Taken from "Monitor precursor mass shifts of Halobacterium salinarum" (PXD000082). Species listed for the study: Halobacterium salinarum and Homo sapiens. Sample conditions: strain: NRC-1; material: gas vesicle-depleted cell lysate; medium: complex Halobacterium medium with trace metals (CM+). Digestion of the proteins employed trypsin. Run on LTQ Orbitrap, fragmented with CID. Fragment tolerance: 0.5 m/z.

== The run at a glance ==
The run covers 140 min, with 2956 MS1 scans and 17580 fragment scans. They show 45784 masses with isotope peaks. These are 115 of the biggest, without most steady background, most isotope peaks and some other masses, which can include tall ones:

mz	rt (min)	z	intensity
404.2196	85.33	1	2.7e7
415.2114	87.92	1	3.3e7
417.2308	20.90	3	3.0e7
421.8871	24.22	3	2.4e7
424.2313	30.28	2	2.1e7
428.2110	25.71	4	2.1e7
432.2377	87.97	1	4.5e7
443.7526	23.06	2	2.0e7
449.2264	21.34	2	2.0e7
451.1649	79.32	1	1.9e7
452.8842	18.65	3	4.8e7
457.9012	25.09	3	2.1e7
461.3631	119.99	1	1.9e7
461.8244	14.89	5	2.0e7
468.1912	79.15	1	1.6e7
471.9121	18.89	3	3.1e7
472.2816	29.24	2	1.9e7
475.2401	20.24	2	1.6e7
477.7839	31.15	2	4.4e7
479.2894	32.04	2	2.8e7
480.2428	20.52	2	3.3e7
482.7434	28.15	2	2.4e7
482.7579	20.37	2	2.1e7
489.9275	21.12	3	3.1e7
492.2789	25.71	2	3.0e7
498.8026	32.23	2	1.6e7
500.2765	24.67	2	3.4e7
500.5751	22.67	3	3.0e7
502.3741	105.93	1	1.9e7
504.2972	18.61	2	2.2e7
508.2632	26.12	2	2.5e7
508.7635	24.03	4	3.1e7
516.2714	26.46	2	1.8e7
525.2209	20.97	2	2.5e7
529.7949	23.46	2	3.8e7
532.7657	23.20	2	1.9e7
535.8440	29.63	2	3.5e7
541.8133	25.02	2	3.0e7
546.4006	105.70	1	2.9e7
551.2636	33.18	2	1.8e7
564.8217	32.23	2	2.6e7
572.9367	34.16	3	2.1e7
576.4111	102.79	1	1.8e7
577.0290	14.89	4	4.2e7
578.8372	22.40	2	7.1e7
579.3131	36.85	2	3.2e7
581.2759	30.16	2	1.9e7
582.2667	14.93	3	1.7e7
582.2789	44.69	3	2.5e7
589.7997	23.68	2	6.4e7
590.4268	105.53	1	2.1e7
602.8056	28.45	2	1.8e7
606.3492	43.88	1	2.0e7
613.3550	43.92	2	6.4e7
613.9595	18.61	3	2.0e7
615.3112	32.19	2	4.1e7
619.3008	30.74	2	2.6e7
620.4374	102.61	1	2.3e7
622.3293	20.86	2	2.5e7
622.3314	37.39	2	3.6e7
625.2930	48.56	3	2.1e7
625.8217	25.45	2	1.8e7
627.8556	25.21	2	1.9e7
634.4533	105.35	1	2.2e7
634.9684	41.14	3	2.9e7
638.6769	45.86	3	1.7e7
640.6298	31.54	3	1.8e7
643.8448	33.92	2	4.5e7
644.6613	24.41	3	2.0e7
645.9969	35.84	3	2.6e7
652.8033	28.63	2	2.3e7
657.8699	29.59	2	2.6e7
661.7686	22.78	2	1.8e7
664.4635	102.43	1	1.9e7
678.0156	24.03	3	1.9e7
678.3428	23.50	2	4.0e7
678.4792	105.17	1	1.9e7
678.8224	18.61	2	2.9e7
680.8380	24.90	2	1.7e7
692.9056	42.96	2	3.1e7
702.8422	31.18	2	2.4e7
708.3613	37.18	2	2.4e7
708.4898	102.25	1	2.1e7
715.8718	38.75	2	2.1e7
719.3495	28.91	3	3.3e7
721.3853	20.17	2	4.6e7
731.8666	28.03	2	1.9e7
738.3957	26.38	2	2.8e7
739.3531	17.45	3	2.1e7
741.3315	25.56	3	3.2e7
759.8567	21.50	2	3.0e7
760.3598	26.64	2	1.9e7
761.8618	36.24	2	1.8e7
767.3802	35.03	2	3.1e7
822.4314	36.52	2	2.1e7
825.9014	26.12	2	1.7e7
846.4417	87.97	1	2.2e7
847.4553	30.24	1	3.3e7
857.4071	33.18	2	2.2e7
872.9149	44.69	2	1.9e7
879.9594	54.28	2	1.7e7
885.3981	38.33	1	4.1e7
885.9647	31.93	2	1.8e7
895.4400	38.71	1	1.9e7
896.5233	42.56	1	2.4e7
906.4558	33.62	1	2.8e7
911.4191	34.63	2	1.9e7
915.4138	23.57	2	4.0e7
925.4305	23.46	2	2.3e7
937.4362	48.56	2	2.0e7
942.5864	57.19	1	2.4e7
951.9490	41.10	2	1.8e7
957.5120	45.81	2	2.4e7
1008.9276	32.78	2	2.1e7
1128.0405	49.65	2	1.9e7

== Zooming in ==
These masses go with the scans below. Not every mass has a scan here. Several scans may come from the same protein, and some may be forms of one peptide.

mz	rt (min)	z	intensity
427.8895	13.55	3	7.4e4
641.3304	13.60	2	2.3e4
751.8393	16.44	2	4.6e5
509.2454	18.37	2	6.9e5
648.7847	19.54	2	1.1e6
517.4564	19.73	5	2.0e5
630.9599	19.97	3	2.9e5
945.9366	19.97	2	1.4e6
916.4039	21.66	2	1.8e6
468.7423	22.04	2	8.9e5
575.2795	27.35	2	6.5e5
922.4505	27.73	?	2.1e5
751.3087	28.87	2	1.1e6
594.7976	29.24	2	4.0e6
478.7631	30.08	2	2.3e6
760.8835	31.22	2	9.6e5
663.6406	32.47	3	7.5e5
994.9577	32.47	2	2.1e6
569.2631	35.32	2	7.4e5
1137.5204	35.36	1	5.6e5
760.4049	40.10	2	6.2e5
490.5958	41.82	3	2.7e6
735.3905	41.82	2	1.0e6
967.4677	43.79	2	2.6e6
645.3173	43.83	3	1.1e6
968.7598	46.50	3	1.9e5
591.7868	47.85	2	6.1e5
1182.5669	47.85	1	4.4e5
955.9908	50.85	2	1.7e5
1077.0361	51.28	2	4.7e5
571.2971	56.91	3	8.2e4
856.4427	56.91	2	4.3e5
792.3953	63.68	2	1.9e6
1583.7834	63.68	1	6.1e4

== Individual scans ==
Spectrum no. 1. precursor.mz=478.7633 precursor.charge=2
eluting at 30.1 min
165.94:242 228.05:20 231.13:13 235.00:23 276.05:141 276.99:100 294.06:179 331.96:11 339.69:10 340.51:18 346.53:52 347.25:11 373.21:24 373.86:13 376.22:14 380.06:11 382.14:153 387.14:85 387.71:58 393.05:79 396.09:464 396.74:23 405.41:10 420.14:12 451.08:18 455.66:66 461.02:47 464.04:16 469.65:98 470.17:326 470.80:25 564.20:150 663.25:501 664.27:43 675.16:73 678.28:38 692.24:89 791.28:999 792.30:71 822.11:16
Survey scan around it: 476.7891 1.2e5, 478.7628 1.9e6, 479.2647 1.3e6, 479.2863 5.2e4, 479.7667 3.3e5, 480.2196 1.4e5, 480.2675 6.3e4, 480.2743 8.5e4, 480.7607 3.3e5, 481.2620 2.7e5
Interpreted peaks: 165.94 is y1+, 294.06 is y2+, 393.05 is y3+, 380.06 is b3+, 451.08 is b4+, 564.20 is b5+, 663.25 is b6+, 791.28 is b7+, 396.09 is b7++, 276.05 is y2-H2O+, 387.14 is b7-H2O++, 469.65 is prec-H2O++, 664.27 is b6+ isotope, 792.30 is b7+ isotope
Best candidate: LEHALVQF
Confidence: firm, 99%
Other possibilities: -

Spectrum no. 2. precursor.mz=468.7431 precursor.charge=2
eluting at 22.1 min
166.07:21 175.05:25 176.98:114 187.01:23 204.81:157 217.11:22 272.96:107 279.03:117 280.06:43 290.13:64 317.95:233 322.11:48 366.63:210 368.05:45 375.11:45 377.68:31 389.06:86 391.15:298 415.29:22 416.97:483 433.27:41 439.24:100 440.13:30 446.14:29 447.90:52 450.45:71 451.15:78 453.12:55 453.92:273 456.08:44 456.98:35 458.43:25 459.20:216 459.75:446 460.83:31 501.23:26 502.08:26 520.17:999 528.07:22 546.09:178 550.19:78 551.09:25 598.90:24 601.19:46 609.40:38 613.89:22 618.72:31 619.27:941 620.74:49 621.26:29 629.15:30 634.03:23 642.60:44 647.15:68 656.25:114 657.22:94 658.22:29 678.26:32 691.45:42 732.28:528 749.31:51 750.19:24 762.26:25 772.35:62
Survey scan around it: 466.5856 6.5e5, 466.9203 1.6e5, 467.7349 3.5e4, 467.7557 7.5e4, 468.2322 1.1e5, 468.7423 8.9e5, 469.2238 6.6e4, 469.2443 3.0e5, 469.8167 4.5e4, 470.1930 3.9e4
Interpreted peaks: 175.05 is y1+, 391.15 is y3+, 520.17 is y4+, 619.27 is y5+, 732.28 is y6+, 366.63 is y6++, 204.81 is b2+, 317.95 is b3+, 416.97 is b4+, 546.09 is b5+, 647.15 is b6+, 762.26 is b7+, 272.96 is y2-NH3+, 601.19 is y5-H2O+, 187.01 is b2-H2O+, 528.07 is b5-H2O+, 629.15 is b6-H2O+, 176.98 is a2+, 389.06 is a4+, 459.75 is prec-H2O++
Best candidate: GFLVETDR
Confidence: firm, 99%
Other possibilities: -

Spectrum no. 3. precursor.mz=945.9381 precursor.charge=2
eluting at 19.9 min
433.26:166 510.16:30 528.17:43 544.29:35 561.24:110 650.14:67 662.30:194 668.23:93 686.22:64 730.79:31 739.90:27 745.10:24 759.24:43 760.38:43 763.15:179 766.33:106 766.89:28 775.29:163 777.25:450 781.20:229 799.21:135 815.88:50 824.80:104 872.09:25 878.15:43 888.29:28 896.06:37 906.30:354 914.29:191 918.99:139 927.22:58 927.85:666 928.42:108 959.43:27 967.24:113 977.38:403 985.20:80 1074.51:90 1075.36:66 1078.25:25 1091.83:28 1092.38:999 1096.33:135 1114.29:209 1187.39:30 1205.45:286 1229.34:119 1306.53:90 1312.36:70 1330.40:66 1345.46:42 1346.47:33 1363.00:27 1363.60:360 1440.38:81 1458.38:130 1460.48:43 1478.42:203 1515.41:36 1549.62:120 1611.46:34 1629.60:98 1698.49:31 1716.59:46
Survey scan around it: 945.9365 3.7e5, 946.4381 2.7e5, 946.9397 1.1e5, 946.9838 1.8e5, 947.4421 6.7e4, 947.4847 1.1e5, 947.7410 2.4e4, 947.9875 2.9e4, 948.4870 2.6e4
Interpreted peaks: 433.26 is y4+, 561.24 is y5+, 662.30 is y6+, 777.25 is y7+, 906.30 is y8+, 977.38 is y9+, 1092.38 is y10+, 1205.45 is y11+, 1306.53 is y12+, 1363.60 is y13+, 1478.42 is y14+, 739.90 is y14++, 1549.62 is y15+, 775.29 is y15++, 824.80 is y16++, 528.17 is b5+, 686.22 is b7+, 799.21 is b8+, 914.29 is b9+, 1114.29 is b11+, 1229.34 is b12+, 1330.40 is b13+, 1458.38 is b14+, 1515.41 is b15+, 1629.60 is b16+, 1716.59 is b17+, 544.29 is y5-NH3+, 759.24 is y7-H2O+, 888.29 is y8-H2O+, 959.43 is y9-H2O+, 1187.39 is y11-H2O+, 1345.46 is y13-H2O+, 1460.48 is y14-H2O+, 766.33 is y15-H2O++, 510.16 is b5-H2O+, 668.23 is b7-H2O+, 781.20 is b8-H2O+, 967.24 is b10-H2O+, 1096.33 is b11-H2O+, 1312.36 is b13-H2O+, 1440.38 is b14-H2O+
Best candidate: ELVADGTIDAEDTQGNSR
Confidence: firm, 99%
Other possibilities: -

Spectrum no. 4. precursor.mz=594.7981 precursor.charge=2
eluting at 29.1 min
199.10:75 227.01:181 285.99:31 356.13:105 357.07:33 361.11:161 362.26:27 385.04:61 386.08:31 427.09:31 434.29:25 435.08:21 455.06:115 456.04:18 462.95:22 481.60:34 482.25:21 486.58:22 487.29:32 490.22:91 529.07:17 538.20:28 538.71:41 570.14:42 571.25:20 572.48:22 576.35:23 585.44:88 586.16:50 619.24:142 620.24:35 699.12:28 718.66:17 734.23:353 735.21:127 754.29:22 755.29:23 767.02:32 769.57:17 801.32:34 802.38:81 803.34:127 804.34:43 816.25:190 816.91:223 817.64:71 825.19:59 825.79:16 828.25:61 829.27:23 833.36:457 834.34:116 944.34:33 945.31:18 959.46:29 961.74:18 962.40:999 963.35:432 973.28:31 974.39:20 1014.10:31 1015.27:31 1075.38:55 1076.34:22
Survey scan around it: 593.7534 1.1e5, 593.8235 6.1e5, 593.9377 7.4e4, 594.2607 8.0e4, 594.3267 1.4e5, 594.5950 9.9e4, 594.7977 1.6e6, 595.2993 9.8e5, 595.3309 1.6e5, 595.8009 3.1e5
Interpreted peaks: 361.11 is y2+, 490.22 is y3+, 619.24 is y4+, 734.23 is y5+, 833.36 is y6+, 962.40 is y7+, 481.60 is y7++, 1075.38 is y8+, 538.20 is y8++, 227.01 is b2+, 356.13 is b3+, 455.06 is b4+, 570.14 is b5+, 828.25 is b7+, 816.25 is y6-NH3+, 944.34 is y7-H2O+, 199.10 is a2+, 585.44 is prec-H2O++, 357.07 is b3+ isotope, 362.26 is y2+ isotope, 456.04 is b4+ isotope, 571.25 is b5+ isotope, 620.24 is y4+ isotope, 735.21 is y5+ isotope, 829.27 is b7+ isotope, 834.34 is y6+ isotope, 963.35 is y7+ isotope, 1076.34 is y8+ isotope
Best candidate: ILEVDEEWR
Confidence: firm, 99%
Other possibilities: -

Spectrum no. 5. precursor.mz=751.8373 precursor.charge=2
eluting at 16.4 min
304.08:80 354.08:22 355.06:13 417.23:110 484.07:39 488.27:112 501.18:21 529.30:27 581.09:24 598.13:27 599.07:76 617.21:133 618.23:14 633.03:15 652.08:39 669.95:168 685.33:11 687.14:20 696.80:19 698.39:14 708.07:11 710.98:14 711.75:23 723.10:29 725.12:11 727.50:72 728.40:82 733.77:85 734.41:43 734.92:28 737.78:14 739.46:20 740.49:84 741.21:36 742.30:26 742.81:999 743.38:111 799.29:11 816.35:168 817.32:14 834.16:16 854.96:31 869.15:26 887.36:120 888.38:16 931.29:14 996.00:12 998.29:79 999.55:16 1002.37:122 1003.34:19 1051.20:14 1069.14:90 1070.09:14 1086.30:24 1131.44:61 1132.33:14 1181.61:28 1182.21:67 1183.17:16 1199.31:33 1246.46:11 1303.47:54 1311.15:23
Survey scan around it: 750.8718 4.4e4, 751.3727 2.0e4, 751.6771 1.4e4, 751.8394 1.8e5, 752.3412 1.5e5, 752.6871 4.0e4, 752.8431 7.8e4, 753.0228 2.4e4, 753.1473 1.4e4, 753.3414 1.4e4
Interpreted peaks: 304.08 is y2+, 417.23 is y3+, 488.27 is y4+, 617.21 is y5+, 816.35 is y7+, 887.36 is y8+, 1002.37 is y9+, 1131.44 is y10+, 1303.47 is y12+, 501.18 is b5+, 687.14 is b7+, 1086.30 is b11+, 1199.31 is b12+, 728.40 is y6-NH3+, 354.08 is b4-H2O+, 484.07 is b5-NH3+, 598.13 is b6-H2O+, 599.07 is b6-NH3+, 741.21 is b8-NH3+, 869.15 is b9-NH3+, 998.29 is b10-NH3+, 742.81 is prec-H2O++, 618.23 is y5+ isotope, 817.32 is y7+ isotope, 888.38 is y8+ isotope, 1003.34 is y9+ isotope, 1132.33 is y10+ isotope
Best candidate: QAGDEDAAQEAIER
Confidence: firm, 99%
Other possibilities: -

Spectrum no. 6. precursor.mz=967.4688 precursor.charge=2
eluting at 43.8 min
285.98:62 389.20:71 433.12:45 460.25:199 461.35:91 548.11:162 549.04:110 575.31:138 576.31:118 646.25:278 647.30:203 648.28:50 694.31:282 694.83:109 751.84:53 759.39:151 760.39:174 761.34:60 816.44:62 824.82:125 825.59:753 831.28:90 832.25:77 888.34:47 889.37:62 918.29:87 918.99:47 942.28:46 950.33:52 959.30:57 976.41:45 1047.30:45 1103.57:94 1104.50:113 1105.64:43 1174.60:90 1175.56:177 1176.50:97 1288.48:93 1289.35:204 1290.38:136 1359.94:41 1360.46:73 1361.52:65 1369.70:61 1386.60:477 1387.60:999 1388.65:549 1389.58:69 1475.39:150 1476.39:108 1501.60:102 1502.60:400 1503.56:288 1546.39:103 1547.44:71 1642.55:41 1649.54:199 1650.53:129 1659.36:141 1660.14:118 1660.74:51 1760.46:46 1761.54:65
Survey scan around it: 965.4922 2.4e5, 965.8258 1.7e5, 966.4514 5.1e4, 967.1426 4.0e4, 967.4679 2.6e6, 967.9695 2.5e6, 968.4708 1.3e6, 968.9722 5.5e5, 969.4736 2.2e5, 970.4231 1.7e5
Interpreted peaks: 389.20 is y3+, 460.25 is y4+, 575.31 is y5+, 646.25 is y6+, 759.39 is y7+, 888.34 is y8+, 1103.57 is y10+, 1174.60 is y11+, 1289.35 is y12+, 1386.60 is y13+, 694.31 is y13++, 1501.60 is y14+, 824.82 is y15++, 918.29 is y16++, 285.98 is b2+, 433.12 is b3+, 548.11 is b4+, 760.39 is b6+, 831.28 is b7+, 959.30 is b8+, 1175.56 is b10+, 1288.48 is b11+, 1369.70 is y13-NH3+, 942.28 is b8-NH3+, 761.34 is b6+ isotope, 1176.50 is b10+ isotope, 1290.38 is y12+ isotope
Best candidate: VWFDPDAQSEIADAITR
Confidence: firm, 99%
Other possibilities: -

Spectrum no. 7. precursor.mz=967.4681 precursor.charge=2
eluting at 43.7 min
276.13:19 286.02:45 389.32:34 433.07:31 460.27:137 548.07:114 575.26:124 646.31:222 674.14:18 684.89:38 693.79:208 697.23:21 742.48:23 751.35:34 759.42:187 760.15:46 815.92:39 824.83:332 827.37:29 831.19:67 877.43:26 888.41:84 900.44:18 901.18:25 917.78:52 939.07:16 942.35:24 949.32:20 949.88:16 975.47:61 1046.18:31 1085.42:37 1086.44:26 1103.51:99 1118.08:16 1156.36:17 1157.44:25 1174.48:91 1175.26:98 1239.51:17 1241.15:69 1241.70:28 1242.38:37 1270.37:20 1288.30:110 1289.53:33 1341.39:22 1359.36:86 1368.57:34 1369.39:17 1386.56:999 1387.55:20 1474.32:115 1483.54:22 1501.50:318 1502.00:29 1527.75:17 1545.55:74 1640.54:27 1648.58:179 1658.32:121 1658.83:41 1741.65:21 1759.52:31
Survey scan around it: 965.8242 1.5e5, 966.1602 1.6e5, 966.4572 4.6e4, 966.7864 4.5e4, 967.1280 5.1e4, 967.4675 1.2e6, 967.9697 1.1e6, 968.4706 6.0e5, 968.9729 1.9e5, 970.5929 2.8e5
The same precursor as scan 6 and at about the same time. Shared peaks include that scan's y6+, y7+, y8+, y10+, y11+, y13+, y14+ and y15++.
Interpreted peaks: 276.13 is y2+, 389.32 is y3+, 460.27 is y4+, 575.26 is y5+, 646.31 is y6+, 759.42 is y7+, 888.41 is y8+, 975.47 is y9+, 1103.51 is y10+, 1174.48 is y11+, 1386.56 is y13+, 693.79 is y13++, 1501.50 is y14+, 751.35 is y14++, 1648.58 is y15+, 824.83 is y15++, 917.78 is y16++, 286.02 is b2+, 433.07 is b3+, 548.07 is b4+, 760.15 is b6+, 831.19 is b7+, 1046.18 is b9+, 1175.26 is b10+, 1288.30 is b11+, 1359.36 is b12+, 1474.32 is b13+, 1545.55 is b14+, 1658.83 is b15+, 1759.52 is b16+, 1085.42 is y10-H2O+, 1368.57 is y13-H2O+, 684.89 is y13-H2O++, 1483.54 is y14-H2O+, 815.92 is y15-H2O++, 942.35 is b8-NH3+, 1270.37 is b11-H2O+, 1341.39 is b12-H2O+, 1640.54 is b15-H2O+, 1741.65 is b16-H2O+, 1387.55 is y13+ isotope
Best candidate: VWFDPDAQSEIADAITR
Confidence: firm, 99%
Other possibilities: -

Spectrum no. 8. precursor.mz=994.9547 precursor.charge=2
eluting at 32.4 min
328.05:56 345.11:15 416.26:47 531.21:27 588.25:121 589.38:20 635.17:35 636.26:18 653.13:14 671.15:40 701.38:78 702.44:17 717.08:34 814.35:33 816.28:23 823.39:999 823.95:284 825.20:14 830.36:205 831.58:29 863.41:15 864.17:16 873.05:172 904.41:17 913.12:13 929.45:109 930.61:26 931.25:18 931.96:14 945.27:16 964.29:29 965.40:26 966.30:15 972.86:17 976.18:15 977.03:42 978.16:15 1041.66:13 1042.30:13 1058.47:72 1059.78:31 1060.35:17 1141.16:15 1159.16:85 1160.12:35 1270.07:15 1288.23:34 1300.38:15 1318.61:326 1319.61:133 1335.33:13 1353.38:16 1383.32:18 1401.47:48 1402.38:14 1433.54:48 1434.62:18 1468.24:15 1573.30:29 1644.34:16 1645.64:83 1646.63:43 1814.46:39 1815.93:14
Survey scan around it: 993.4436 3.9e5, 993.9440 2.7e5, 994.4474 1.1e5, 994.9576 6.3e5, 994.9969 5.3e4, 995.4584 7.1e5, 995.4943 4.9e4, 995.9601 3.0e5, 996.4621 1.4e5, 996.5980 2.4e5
Interpreted peaks: 345.11 is y3+, 416.26 is y4+, 531.21 is y5+, 588.25 is y6+, 701.38 is y7+, 830.36 is y8+, 929.45 is y9+, 1058.47 is y10+, 1318.61 is y12+, 1433.54 is y13+, 1645.64 is y15+, 823.39 is y15++, 873.05 is y16++, 671.15 is b6+, 1060.35 is b9+, 1401.47 is b12+, 328.05 is y3-NH3+, 814.35 is y15-H2O++, 1042.30 is b9-H2O+, 589.38 is y6+ isotope, 702.44 is y7+ isotope, 930.61 is y9+ isotope, 1319.61 is y12+ isotope, 1402.38 is b12+ isotope, 1434.62 is y13+ isotope, 1646.63 is y15+ isotope
Best candidate: EDVPDDPYEVELGDAAVR
Confidence: firm, 99%
Other possibilities: -

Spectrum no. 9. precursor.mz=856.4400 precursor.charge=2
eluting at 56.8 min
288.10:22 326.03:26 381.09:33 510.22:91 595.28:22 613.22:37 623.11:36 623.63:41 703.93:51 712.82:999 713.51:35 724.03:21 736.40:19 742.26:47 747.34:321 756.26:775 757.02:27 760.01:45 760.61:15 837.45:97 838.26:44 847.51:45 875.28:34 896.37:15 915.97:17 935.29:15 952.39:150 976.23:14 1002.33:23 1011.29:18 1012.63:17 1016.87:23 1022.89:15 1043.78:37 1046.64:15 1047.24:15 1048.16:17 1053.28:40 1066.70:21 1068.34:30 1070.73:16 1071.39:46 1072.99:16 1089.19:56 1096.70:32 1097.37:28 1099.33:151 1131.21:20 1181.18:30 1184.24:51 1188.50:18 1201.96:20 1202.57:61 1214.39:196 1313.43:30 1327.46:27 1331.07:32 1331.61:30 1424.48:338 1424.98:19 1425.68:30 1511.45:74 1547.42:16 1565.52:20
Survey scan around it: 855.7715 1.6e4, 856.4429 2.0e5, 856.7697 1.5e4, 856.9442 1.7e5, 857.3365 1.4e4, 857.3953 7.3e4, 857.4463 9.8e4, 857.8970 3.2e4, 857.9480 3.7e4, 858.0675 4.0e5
Interpreted peaks: 381.09 is y3+, 510.22 is y4+, 623.11 is y5+, 837.45 is y7+, 952.39 is y8+, 1099.33 is y9+, 1214.39 is y10+, 1327.46 is y11+, 1424.48 is y12+, 712.82 is y12++, 1511.45 is y13+, 756.26 is y13++, 288.10 is b3+, 613.22 is b6+, 760.01 is b7+, 875.28 is b8+, 976.23 is b9+, 1089.19 is b10+, 1202.57 is b11+, 1331.61 is b12+, 747.34 is y13-H2O++, 595.28 is b6-H2O+, 742.26 is b7-H2O+, 1071.39 is b10-H2O+, 1313.43 is b12-H2O+, 838.26 is y7+ isotope
Best candidate: SLSPIDFDTIIESFK
Confidence: firm, 99%
Other possibilities: -

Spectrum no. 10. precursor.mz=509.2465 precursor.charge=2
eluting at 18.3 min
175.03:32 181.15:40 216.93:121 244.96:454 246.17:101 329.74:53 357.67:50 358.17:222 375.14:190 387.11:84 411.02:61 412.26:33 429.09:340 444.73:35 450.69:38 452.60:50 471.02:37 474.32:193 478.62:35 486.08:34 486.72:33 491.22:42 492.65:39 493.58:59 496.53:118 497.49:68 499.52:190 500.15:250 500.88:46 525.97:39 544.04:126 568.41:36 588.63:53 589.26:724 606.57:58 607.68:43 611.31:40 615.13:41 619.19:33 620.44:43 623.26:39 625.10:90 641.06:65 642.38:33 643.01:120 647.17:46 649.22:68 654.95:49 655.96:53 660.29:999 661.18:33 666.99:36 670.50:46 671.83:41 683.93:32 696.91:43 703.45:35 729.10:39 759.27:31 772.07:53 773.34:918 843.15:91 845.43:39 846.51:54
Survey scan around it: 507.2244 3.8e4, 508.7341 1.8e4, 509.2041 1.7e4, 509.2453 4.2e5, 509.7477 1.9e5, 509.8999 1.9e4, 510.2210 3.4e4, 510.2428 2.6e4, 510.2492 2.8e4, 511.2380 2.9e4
Interpreted peaks: 175.03 is y1+, 375.14 is y3+, 474.32 is y4+, 589.26 is y5+, 660.29 is y6+, 773.34 is y7+, 387.11 is y7++, 244.96 is b2+, 358.17 is b3+, 429.09 is b4+, 544.04 is b5+, 843.15 is b8+, 625.10 is b6-H2O+, 216.93 is a2+, 500.15 is prec-H2O++, 661.18 is y6+ isotope
Best candidate: DELADVEAR
Confidence: firm, 99%
Other possibilities: -

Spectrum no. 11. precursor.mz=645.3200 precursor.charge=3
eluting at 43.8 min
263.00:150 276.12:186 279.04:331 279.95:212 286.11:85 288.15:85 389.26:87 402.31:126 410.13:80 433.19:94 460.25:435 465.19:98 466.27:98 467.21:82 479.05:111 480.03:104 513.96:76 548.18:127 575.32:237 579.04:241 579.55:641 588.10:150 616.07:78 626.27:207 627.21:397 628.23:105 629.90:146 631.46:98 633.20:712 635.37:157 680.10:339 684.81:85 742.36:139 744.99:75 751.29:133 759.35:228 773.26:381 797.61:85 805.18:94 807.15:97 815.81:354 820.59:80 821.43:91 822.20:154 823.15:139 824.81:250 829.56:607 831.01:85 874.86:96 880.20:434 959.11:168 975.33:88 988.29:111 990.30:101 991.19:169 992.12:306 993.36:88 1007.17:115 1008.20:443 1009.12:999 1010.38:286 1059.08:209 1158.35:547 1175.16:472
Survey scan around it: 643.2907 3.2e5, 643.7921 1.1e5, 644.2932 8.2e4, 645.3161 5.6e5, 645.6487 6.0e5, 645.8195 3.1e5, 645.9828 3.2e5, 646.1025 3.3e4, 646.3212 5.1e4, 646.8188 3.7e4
The same neutral mass as scan 6, at another charge and at about the same time. The peaks in common include scan 6's b2+, b3+, b4+, y3+, y4+, y5+, y7+ and y15++.
Interpreted peaks: 276.12 is y2+, 389.26 is y3+, 460.25 is y4+, 575.32 is y5+, 288.15 is y5++, 759.35 is y7+, 975.33 is y9+, 751.29 is y14++, 824.81 is y15++, 286.11 is b2+, 433.19 is b3+, 548.18 is b4+, 680.10 is b12++, 773.26 is b14++, 829.56 is b15++, 880.20 is b16++, 627.21 is b5-H2O+, 588.10 is y11++ or b10++, 628.23 is b5-H2O+ isotope
Best candidate: VWFDPDAQSEIADAITR
Confidence: good, 90%
Other possibilities: -

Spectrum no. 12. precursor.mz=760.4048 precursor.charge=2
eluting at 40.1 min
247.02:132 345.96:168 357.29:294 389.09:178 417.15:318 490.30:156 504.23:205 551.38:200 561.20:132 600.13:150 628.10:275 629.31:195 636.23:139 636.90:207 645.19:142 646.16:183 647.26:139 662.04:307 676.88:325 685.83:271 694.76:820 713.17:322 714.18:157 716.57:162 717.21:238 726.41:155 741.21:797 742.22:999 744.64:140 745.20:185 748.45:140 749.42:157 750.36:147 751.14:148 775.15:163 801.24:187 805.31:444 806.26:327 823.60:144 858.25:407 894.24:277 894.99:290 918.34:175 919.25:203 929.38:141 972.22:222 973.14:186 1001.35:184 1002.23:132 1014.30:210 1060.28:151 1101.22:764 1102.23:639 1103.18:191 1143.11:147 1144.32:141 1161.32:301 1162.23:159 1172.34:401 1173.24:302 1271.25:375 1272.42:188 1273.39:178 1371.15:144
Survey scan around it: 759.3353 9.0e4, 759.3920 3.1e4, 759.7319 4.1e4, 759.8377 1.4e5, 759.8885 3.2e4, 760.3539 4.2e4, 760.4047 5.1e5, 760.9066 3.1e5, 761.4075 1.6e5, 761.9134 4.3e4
Interpreted peaks: 561.20 is y5+, 745.20 is b7+, 858.25 is b8+, 417.15 is a4+
Best candidate: LAEMATQITTSQLL
Confidence: speculative, 30%
Other possibilities: -

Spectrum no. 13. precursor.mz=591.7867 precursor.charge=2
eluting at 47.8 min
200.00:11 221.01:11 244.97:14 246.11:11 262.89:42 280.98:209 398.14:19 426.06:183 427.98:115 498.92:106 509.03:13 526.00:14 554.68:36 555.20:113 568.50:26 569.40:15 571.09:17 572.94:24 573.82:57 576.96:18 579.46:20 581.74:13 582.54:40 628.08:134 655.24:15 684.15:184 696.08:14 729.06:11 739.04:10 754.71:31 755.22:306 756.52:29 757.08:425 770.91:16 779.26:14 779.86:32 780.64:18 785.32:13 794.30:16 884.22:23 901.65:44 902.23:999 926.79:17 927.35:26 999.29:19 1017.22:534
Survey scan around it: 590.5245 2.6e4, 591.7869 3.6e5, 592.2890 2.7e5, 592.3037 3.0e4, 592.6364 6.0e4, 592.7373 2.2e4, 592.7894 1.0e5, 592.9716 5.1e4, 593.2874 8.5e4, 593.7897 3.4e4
Interpreted peaks: 280.98 is y2+, 427.98 is y3+, 498.92 is y4+, 628.08 is y5+, 757.08 is y6+, 927.35 is y8+, 426.06 is b5+, 555.20 is b6+, 684.15 is b7+, 755.22 is b8+, 902.23 is b9+, 1017.22 is b10+, 262.89 is y2-H2O+, 884.22 is b9-H2O+, 582.54 is prec-H2O++
Best candidate: IAAGIEEAFDF
Confidence: firm, 99%
Other possibilities: -

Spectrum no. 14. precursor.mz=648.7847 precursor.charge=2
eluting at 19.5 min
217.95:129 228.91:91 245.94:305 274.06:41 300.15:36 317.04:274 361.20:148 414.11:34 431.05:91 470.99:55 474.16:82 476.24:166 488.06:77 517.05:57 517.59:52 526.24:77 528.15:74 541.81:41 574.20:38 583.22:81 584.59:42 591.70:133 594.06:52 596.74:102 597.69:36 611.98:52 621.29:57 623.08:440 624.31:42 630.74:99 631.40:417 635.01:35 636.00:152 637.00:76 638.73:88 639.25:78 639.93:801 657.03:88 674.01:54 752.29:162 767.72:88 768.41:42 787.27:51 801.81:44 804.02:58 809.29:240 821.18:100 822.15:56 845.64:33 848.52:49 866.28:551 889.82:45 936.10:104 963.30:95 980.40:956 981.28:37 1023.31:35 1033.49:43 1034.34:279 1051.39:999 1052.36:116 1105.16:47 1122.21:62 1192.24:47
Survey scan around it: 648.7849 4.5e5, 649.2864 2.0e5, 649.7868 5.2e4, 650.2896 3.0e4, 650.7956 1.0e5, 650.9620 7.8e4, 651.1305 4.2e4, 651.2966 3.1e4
Interpreted peaks: 274.06 is y2+, 361.20 is y3+, 476.24 is y4+, 623.08 is y5+, 752.29 is y6+, 809.29 is y7+, 866.28 is y8+, 980.40 is y9+, 1051.39 is y10+, 526.24 is y10++, 591.70 is y11++, 245.94 is b2+, 317.04 is b3+, 431.05 is b4+, 488.06 is b5+, 821.18 is b8+, 1023.31 is b10+, 963.30 is y9-NH3+, 1033.49 is y10-H2O+, 1034.34 is y10-NH3+, 228.91 is b2-NH3+, 300.15 is b3-NH3+, 414.11 is b4-NH3+, 470.99 is b5-NH3+, 528.15 is b6-NH3+, 217.95 is a2+, 639.93 is prec-H2O++, 822.15 is b8+ isotope, 981.28 is y9+ isotope, 1052.36 is y10+ isotope
Best candidate: NMANGGEFDSVR
Confidence: firm, 99%
Other possibilities: -

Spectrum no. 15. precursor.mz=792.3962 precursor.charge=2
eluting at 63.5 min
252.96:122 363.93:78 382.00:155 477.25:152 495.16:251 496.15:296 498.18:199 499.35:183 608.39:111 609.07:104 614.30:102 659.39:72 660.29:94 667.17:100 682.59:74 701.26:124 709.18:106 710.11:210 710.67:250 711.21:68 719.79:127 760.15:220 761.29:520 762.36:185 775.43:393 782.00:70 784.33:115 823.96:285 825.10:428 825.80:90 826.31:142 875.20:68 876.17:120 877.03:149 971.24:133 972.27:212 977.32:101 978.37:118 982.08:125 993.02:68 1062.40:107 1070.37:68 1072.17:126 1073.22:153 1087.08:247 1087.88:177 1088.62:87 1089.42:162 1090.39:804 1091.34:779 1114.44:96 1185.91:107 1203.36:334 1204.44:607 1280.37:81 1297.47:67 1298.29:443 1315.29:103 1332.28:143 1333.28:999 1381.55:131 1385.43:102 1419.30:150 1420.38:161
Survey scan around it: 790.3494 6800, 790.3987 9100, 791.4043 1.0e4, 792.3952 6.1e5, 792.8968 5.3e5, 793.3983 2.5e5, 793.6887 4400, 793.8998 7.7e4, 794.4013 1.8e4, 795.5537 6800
Compared with scan 9, the neutral mass is about 128.09 Da lighter. The peaks in common include that scan's b7+, b8+ and b10+. Moved by the same mass: scan 9's y3+ to 252.96 (y2+ here), y4+ to 382.00 (y3+ here), y5+ to 495.16 (y4+ here), y7+ to 709.18 (y6+ here), y9+ to 971.24 (y8+ here).
Interpreted peaks: 252.96 is y2+, 382.00 is y3+, 495.16 is y4+, 709.18 is y6+, 971.24 is y8+, 498.18 is b5+, 760.15 is b7+, 875.20 is b8+, 1089.42 is b10+, 363.93 is y3-H2O+
Best candidate: SLSPIDFDTIIESF
Confidence: good, 90%
Other possibilities: -

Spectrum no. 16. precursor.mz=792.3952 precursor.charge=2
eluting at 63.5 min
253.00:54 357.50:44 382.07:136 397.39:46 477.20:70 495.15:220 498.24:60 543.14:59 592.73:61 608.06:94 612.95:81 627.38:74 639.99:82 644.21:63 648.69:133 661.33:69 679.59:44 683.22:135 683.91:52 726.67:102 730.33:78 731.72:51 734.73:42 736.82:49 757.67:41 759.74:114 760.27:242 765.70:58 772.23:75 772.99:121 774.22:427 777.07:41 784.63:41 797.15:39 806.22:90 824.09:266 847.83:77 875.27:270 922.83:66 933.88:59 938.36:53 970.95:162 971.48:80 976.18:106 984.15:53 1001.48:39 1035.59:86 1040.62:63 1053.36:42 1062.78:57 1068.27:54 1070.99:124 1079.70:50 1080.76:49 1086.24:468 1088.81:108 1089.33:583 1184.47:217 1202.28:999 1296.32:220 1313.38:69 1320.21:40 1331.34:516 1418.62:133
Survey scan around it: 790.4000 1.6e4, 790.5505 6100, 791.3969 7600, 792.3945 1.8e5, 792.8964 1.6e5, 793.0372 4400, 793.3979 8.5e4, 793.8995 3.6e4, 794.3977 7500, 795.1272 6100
The same precursor as scan 15 and at about the same time. Recurring here: scan 15's b5+, b7+, b8+, b10+, y2+, y3+, y4+ and y8+.
Interpreted peaks: 253.00 is y2+, 382.07 is y3+, 495.15 is y4+, 608.06 is y5+, 824.09 is y7+, 971.48 is y8+, 1086.24 is y9+, 1296.32 is y11+, 498.24 is b5+, 612.95 is b6+, 760.27 is b7+, 875.27 is b8+, 976.18 is b9+, 1089.33 is b10+, 1202.28 is b11+, 1331.34 is b12+, 1418.62 is b13+, 806.22 is y7-H2O+, 1068.27 is y9-H2O+, 1184.47 is b11-H2O+, 1313.38 is b12-H2O+
Best candidate: SLSPIDFDTIIESF
Confidence: firm, 99%
Other possibilities: -

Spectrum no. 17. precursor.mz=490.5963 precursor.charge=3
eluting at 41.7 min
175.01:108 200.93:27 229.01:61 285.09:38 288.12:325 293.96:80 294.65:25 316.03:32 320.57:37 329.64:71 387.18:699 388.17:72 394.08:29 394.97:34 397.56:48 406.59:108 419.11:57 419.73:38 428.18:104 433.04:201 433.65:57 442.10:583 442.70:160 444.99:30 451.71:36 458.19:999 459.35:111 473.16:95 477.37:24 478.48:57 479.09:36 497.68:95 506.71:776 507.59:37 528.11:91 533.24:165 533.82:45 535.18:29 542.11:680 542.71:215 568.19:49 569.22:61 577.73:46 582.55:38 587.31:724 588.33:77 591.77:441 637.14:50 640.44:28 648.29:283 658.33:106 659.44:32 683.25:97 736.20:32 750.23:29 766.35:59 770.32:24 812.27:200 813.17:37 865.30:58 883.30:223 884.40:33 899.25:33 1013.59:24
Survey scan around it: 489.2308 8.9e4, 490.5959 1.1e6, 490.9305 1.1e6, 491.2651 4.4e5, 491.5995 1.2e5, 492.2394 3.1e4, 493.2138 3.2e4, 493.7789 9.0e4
Interpreted peaks: 175.01 is y1+, 288.12 is y2+, 387.18 is y3+, 458.19 is y4+, 587.31 is y5+, 658.33 is y6+, 329.64 is y6++, 394.08 is y7++, 451.71 is y8++, 285.09 is b2+, 568.19 is b5+, 683.25 is b6+, 812.27 is b7+, 406.59 is b7++, 883.30 is b8+, 442.10 is b8++, 506.71 is b9++, 542.11 is b10++, 591.77 is b11++, 648.29 is b12++, 569.22 is y5-H2O+, 770.32 is y7-NH3+, 865.30 is b8-H2O+, 433.04 is b8-H2O++, 497.68 is b9-H2O++, 533.24 is b10-H2O++, 388.17 is y3+ isotope, 459.35 is y4+ isotope, 588.33 is y5+ isotope, 659.44 is y6+ isotope, 813.17 is b7+ isotope
Best candidate: FHGLLDEAEAVLR
Confidence: firm, 99%
Other possibilities: -

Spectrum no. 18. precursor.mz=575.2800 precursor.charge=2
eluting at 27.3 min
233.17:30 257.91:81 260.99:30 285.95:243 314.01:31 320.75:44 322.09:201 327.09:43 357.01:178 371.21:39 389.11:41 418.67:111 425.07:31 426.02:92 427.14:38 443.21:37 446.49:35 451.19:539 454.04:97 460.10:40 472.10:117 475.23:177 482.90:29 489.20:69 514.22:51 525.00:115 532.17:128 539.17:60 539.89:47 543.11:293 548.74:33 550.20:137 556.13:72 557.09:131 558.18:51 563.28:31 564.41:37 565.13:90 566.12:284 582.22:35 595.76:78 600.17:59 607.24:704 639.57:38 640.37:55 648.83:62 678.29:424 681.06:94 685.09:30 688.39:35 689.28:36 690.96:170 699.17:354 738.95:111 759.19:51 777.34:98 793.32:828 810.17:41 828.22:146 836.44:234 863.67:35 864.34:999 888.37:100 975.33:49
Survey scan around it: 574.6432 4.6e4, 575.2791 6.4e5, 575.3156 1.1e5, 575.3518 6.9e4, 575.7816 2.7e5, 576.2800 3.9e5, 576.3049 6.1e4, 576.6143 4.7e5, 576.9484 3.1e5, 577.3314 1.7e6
Interpreted peaks: 322.09 is y2+, 451.19 is y3+, 550.20 is y4+, 607.24 is y5+, 678.29 is y6+, 793.32 is y7+, 864.34 is y8+, 489.20 is y9++, 285.95 is b3+, 357.01 is b4+, 472.10 is b5+, 543.11 is b6+, 600.17 is b7+, 699.17 is b8+, 828.22 is b9+, 975.33 is b10+, 532.17 is y4-H2O+, 454.04 is b5-H2O+, 582.22 is b7-H2O+, 257.91 is a3+, 566.12 is prec-H2O++
Best candidate: DGLADAGVEFR
Confidence: firm, 99%
Other possibilities: -

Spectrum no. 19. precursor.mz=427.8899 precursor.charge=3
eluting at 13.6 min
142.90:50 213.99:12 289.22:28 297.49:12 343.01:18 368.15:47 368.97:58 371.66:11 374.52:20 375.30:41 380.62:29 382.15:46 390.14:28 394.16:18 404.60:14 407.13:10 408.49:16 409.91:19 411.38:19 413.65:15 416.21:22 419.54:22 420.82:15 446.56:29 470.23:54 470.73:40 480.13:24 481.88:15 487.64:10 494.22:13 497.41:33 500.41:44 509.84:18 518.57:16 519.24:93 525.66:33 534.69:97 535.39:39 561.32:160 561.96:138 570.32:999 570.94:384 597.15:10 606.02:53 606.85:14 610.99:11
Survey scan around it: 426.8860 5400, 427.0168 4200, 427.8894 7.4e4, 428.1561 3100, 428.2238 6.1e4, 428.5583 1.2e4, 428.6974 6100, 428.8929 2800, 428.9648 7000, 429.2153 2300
Interpreted peaks: 289.22 is y3+, 390.14 is y4+, 519.24 is y5+, 470.23 is y9++, 534.69 is y10++, 570.32 is y11++, 606.02 is y12++, 142.90 is b2+, 382.15 is b8++, 497.41 is b10++, 561.32 is y11-H2O++
Best candidate: AAAEIHAVETGGR
Confidence: firm, 99%
Other possibilities: -

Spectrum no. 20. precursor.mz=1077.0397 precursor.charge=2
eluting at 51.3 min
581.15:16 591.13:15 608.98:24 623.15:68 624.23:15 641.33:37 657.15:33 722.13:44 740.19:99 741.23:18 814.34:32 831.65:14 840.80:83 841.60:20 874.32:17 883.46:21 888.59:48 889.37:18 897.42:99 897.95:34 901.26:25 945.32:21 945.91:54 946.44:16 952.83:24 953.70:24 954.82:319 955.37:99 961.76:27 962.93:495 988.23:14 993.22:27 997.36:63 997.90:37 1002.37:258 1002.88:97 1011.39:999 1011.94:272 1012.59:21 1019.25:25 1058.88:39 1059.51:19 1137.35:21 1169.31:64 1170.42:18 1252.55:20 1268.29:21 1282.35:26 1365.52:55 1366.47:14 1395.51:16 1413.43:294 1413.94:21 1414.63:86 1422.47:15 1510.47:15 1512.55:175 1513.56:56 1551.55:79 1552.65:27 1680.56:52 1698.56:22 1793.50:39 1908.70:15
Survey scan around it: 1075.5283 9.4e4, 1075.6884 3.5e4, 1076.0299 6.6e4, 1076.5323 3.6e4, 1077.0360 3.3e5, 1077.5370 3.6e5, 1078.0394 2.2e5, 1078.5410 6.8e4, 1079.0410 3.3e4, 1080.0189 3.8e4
Interpreted peaks: 901.26 is y8+, 1413.43 is y12+, 1512.55 is y13+, 1698.56 is y15+, 962.93 is y17++, 1019.25 is y18++, 641.33 is b6+, 740.19 is b7+, 1137.35 is b10+, 1365.52 is b12+, 1422.47 is b13+, 1551.55 is b14+, 1680.56 is b15+, 897.42 is b16++, 1908.70 is b17+, 954.82 is b17++, 1011.39 is b18++, 1395.51 is y12-H2O+, 623.15 is b6-H2O+, 722.13 is b7-H2O+, 1002.37 is b18-H2O++, 840.80 is b15++ or y15-H2O++, 624.23 is b6-H2O+ isotope, 741.23 is b7+ isotope, 1366.47 is b12+ isotope, 1513.56 is y13+ isotope, 1552.65 is b14+ isotope
Best candidate: DLPESVVPHYDLGEELDIL
Confidence: firm, 99%
Other possibilities: -

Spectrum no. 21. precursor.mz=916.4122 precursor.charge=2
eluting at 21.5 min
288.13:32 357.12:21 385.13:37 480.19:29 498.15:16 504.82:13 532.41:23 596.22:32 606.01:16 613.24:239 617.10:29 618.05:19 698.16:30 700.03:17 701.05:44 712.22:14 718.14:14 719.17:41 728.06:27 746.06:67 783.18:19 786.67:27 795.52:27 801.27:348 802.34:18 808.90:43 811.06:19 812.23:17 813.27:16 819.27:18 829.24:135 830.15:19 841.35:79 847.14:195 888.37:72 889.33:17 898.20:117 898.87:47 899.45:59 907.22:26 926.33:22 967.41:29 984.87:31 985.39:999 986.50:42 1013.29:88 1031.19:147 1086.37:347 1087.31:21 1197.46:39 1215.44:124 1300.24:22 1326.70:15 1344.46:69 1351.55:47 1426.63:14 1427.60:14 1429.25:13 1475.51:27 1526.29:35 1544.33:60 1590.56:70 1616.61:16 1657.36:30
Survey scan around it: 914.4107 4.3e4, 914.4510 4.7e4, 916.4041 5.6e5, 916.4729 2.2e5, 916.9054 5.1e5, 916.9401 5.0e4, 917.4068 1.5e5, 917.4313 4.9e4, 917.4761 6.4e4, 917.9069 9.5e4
Interpreted peaks: 288.13 is y2+, 801.27 is y7+, 888.37 is y8+, 985.39 is y9+, 1086.37 is y10+, 1215.44 is y11+, 1344.46 is y12+, 1475.51 is y13+, 1590.56 is y14+, 357.12 is b3+, 617.10 is b5+, 746.06 is b6+, 847.14 is b7+, 1031.19 is b9+, 1300.24 is b12+, 1544.33 is b14+, 385.13 is y3-H2O+, 967.41 is y9-H2O+, 1197.46 is y11-H2O+, 728.06 is b6-H2O+, 829.24 is b7-H2O+, 926.33 is b8-H2O+, 1013.29 is b9-H2O+, 907.22 is prec-H2O++, 802.34 is y7+ isotope, 889.33 is y8+ isotope, 986.50 is y9+ isotope, 1087.31 is y10+ isotope
Best candidate: LQDMEETPSPGDEDLR
Confidence: good, 90%
Other possibilities: -

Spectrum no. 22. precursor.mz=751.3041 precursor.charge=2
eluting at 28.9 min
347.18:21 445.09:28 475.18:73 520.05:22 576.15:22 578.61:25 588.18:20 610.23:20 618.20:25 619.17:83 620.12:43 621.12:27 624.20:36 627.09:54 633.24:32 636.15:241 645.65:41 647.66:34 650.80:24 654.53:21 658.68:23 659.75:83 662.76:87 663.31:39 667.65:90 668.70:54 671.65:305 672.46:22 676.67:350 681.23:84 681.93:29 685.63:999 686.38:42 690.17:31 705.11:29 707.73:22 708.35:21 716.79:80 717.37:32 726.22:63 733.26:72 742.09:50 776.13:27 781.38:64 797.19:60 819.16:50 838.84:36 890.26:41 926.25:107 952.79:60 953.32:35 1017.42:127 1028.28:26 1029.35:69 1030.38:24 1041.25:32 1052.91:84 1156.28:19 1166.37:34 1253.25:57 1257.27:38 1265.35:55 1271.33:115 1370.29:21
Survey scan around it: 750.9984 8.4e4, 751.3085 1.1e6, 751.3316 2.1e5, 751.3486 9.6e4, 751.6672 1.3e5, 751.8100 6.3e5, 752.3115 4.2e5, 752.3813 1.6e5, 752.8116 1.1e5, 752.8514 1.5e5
Interpreted peaks: 576.15 is y5+, 705.11 is y6+, 776.13 is y7+, 726.22 is b7+, 797.19 is b8+, 926.25 is b9+, 1041.25 is b10+, 1156.28 is b11+, 1271.33 is b12+, 636.15 is b12++, 1370.29 is b13+, 685.63 is b13++, 520.05 is b5-H2O+, 1253.25 is b12-H2O+, 676.67 is b13-H2O++
Best candidate: DGLHDGMAEDDDVL
Confidence: good, 90%
Other possibilities: -

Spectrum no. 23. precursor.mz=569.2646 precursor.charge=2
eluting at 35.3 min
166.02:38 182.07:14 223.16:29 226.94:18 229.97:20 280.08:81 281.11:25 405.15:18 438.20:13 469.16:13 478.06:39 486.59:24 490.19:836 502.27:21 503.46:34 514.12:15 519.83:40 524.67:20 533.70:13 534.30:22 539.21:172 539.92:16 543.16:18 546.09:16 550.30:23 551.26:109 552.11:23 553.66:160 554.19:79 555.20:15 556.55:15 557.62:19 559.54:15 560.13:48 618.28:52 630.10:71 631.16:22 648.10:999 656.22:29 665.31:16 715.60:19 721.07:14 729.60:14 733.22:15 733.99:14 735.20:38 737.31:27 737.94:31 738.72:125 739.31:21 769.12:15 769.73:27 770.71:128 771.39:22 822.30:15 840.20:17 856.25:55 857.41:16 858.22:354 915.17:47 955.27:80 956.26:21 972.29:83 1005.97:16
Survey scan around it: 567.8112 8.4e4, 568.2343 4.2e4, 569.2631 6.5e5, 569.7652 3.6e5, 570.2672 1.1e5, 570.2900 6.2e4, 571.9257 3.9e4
Interpreted peaks: 166.02 is y1+, 223.16 is y2+, 280.08 is y3+, 490.19 is y5+, 618.28 is y6+, 648.10 is b5+, 858.22 is b7+, 915.17 is b8+, 972.29 is b9+, 502.27 is b4-H2O+, 630.10 is b5-H2O+, 955.27 is b9-NH3+, 560.13 is prec-H2O++, 956.26 is b9-NH3+ isotope
Best candidate: EQFDQPIGGF
Confidence: firm, 99%
Other possibilities: -

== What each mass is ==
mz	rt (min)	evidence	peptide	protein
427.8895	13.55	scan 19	AAAEIHAVETGGR	PAC2 family protein (Q9HRU0)
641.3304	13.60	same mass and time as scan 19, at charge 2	AAAEIHAVETGGR	PAC2 family protein (Q9HRU0)
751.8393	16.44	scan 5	QAGDEDAAQEAIER	serS
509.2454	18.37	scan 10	DELADVEAR	serS
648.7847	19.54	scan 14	NMANGGEFDSVR	rpl19e
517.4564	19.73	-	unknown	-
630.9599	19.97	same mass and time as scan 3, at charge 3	ELVADGTIDAEDTQGNSR	rpl19e
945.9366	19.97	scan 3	ELVADGTIDAEDTQGNSR	rpl19e
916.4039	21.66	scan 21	LQDMEETPSPGDEDLR	PAC2 family protein (Q9HRU0)
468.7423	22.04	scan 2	GFLVETDR	acd6
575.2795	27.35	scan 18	DGLADAGVEFR	PAC2 family protein (Q9HRU0)
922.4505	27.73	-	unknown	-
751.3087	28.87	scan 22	DGLHDGMAEDDDVL	oxdhB
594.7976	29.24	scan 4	ILEVDEEWR	serS
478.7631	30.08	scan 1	LEHALVQF	serS
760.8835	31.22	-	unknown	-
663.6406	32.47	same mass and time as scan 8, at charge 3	EDVPDDPYEVELGDAAVR	oxdhB
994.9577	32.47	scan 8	EDVPDDPYEVELGDAAVR	oxdhB
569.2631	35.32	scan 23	EQFDQPIGGF	acd6
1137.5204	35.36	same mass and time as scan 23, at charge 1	EQFDQPIGGF	acd6
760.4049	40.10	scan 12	LAEMATQITTSQLL (only a guess)	acd6, if the peptide is right
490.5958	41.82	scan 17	FHGLLDEAEAVLR	serS
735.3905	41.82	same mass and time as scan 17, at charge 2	FHGLLDEAEAVLR	serS
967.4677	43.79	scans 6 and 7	VWFDPDAQSEIADAITR	rpl19e
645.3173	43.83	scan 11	VWFDPDAQSEIADAITR	rpl19e
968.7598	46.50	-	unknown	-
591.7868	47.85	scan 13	IAAGIEEAFDF	oxdhB
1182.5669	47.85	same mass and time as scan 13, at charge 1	IAAGIEEAFDF	oxdhB
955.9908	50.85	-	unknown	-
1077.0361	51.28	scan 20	DLPESVVPHYDLGEELDIL	serS
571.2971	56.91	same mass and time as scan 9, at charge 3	SLSPIDFDTIIESFK	oxdhB
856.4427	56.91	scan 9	SLSPIDFDTIIESFK	oxdhB
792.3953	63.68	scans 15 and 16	SLSPIDFDTIIESF	oxdhB
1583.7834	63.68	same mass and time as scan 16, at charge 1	SLSPIDFDTIIESF	oxdhB

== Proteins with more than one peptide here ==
- Scans 1, 4, 5, 10, 17 and 20: 6 peptides of Serine--tRNA ligase (serS, Q9HNJ8). These scans cover residues 30-38, 63-76, 82-90, 135-153, 176-183 and 309-321 of its 460 residues.
- Scans 2 and 23: 2 peptides of glutaryl-CoA dehydrogenase (ETF) (acd6, A0A510N9C2). These scans cover residues 187-194 and 272-281 of its 387 residues. Scan 12 may belong here too.
- Scans 3, 6, 7, 11 and 14: 3 peptides of Large ribosomal subunit protein eL19 (rpl19e, Q9HPB6). These scans cover residues 22-38, 43-60 and 125-136 of its 149 residues.
- Scans 8, 9, 13, 15, 16 and 22: 5 peptides of 2-oxo-3-methylvalerate dehydrogenase E1component beta subunit (oxdhB, A0A510N8N1). These scans cover residues 13-26, 183-200, 237-251 and 314-324 of its 324 residues.
- Scans 18, 19 and 21: 3 peptides of PAC2 family protein (VNG_0546C, Q9HRU0). These scans cover residues 69-81, 145-155 and 232-247 of its 250 residues.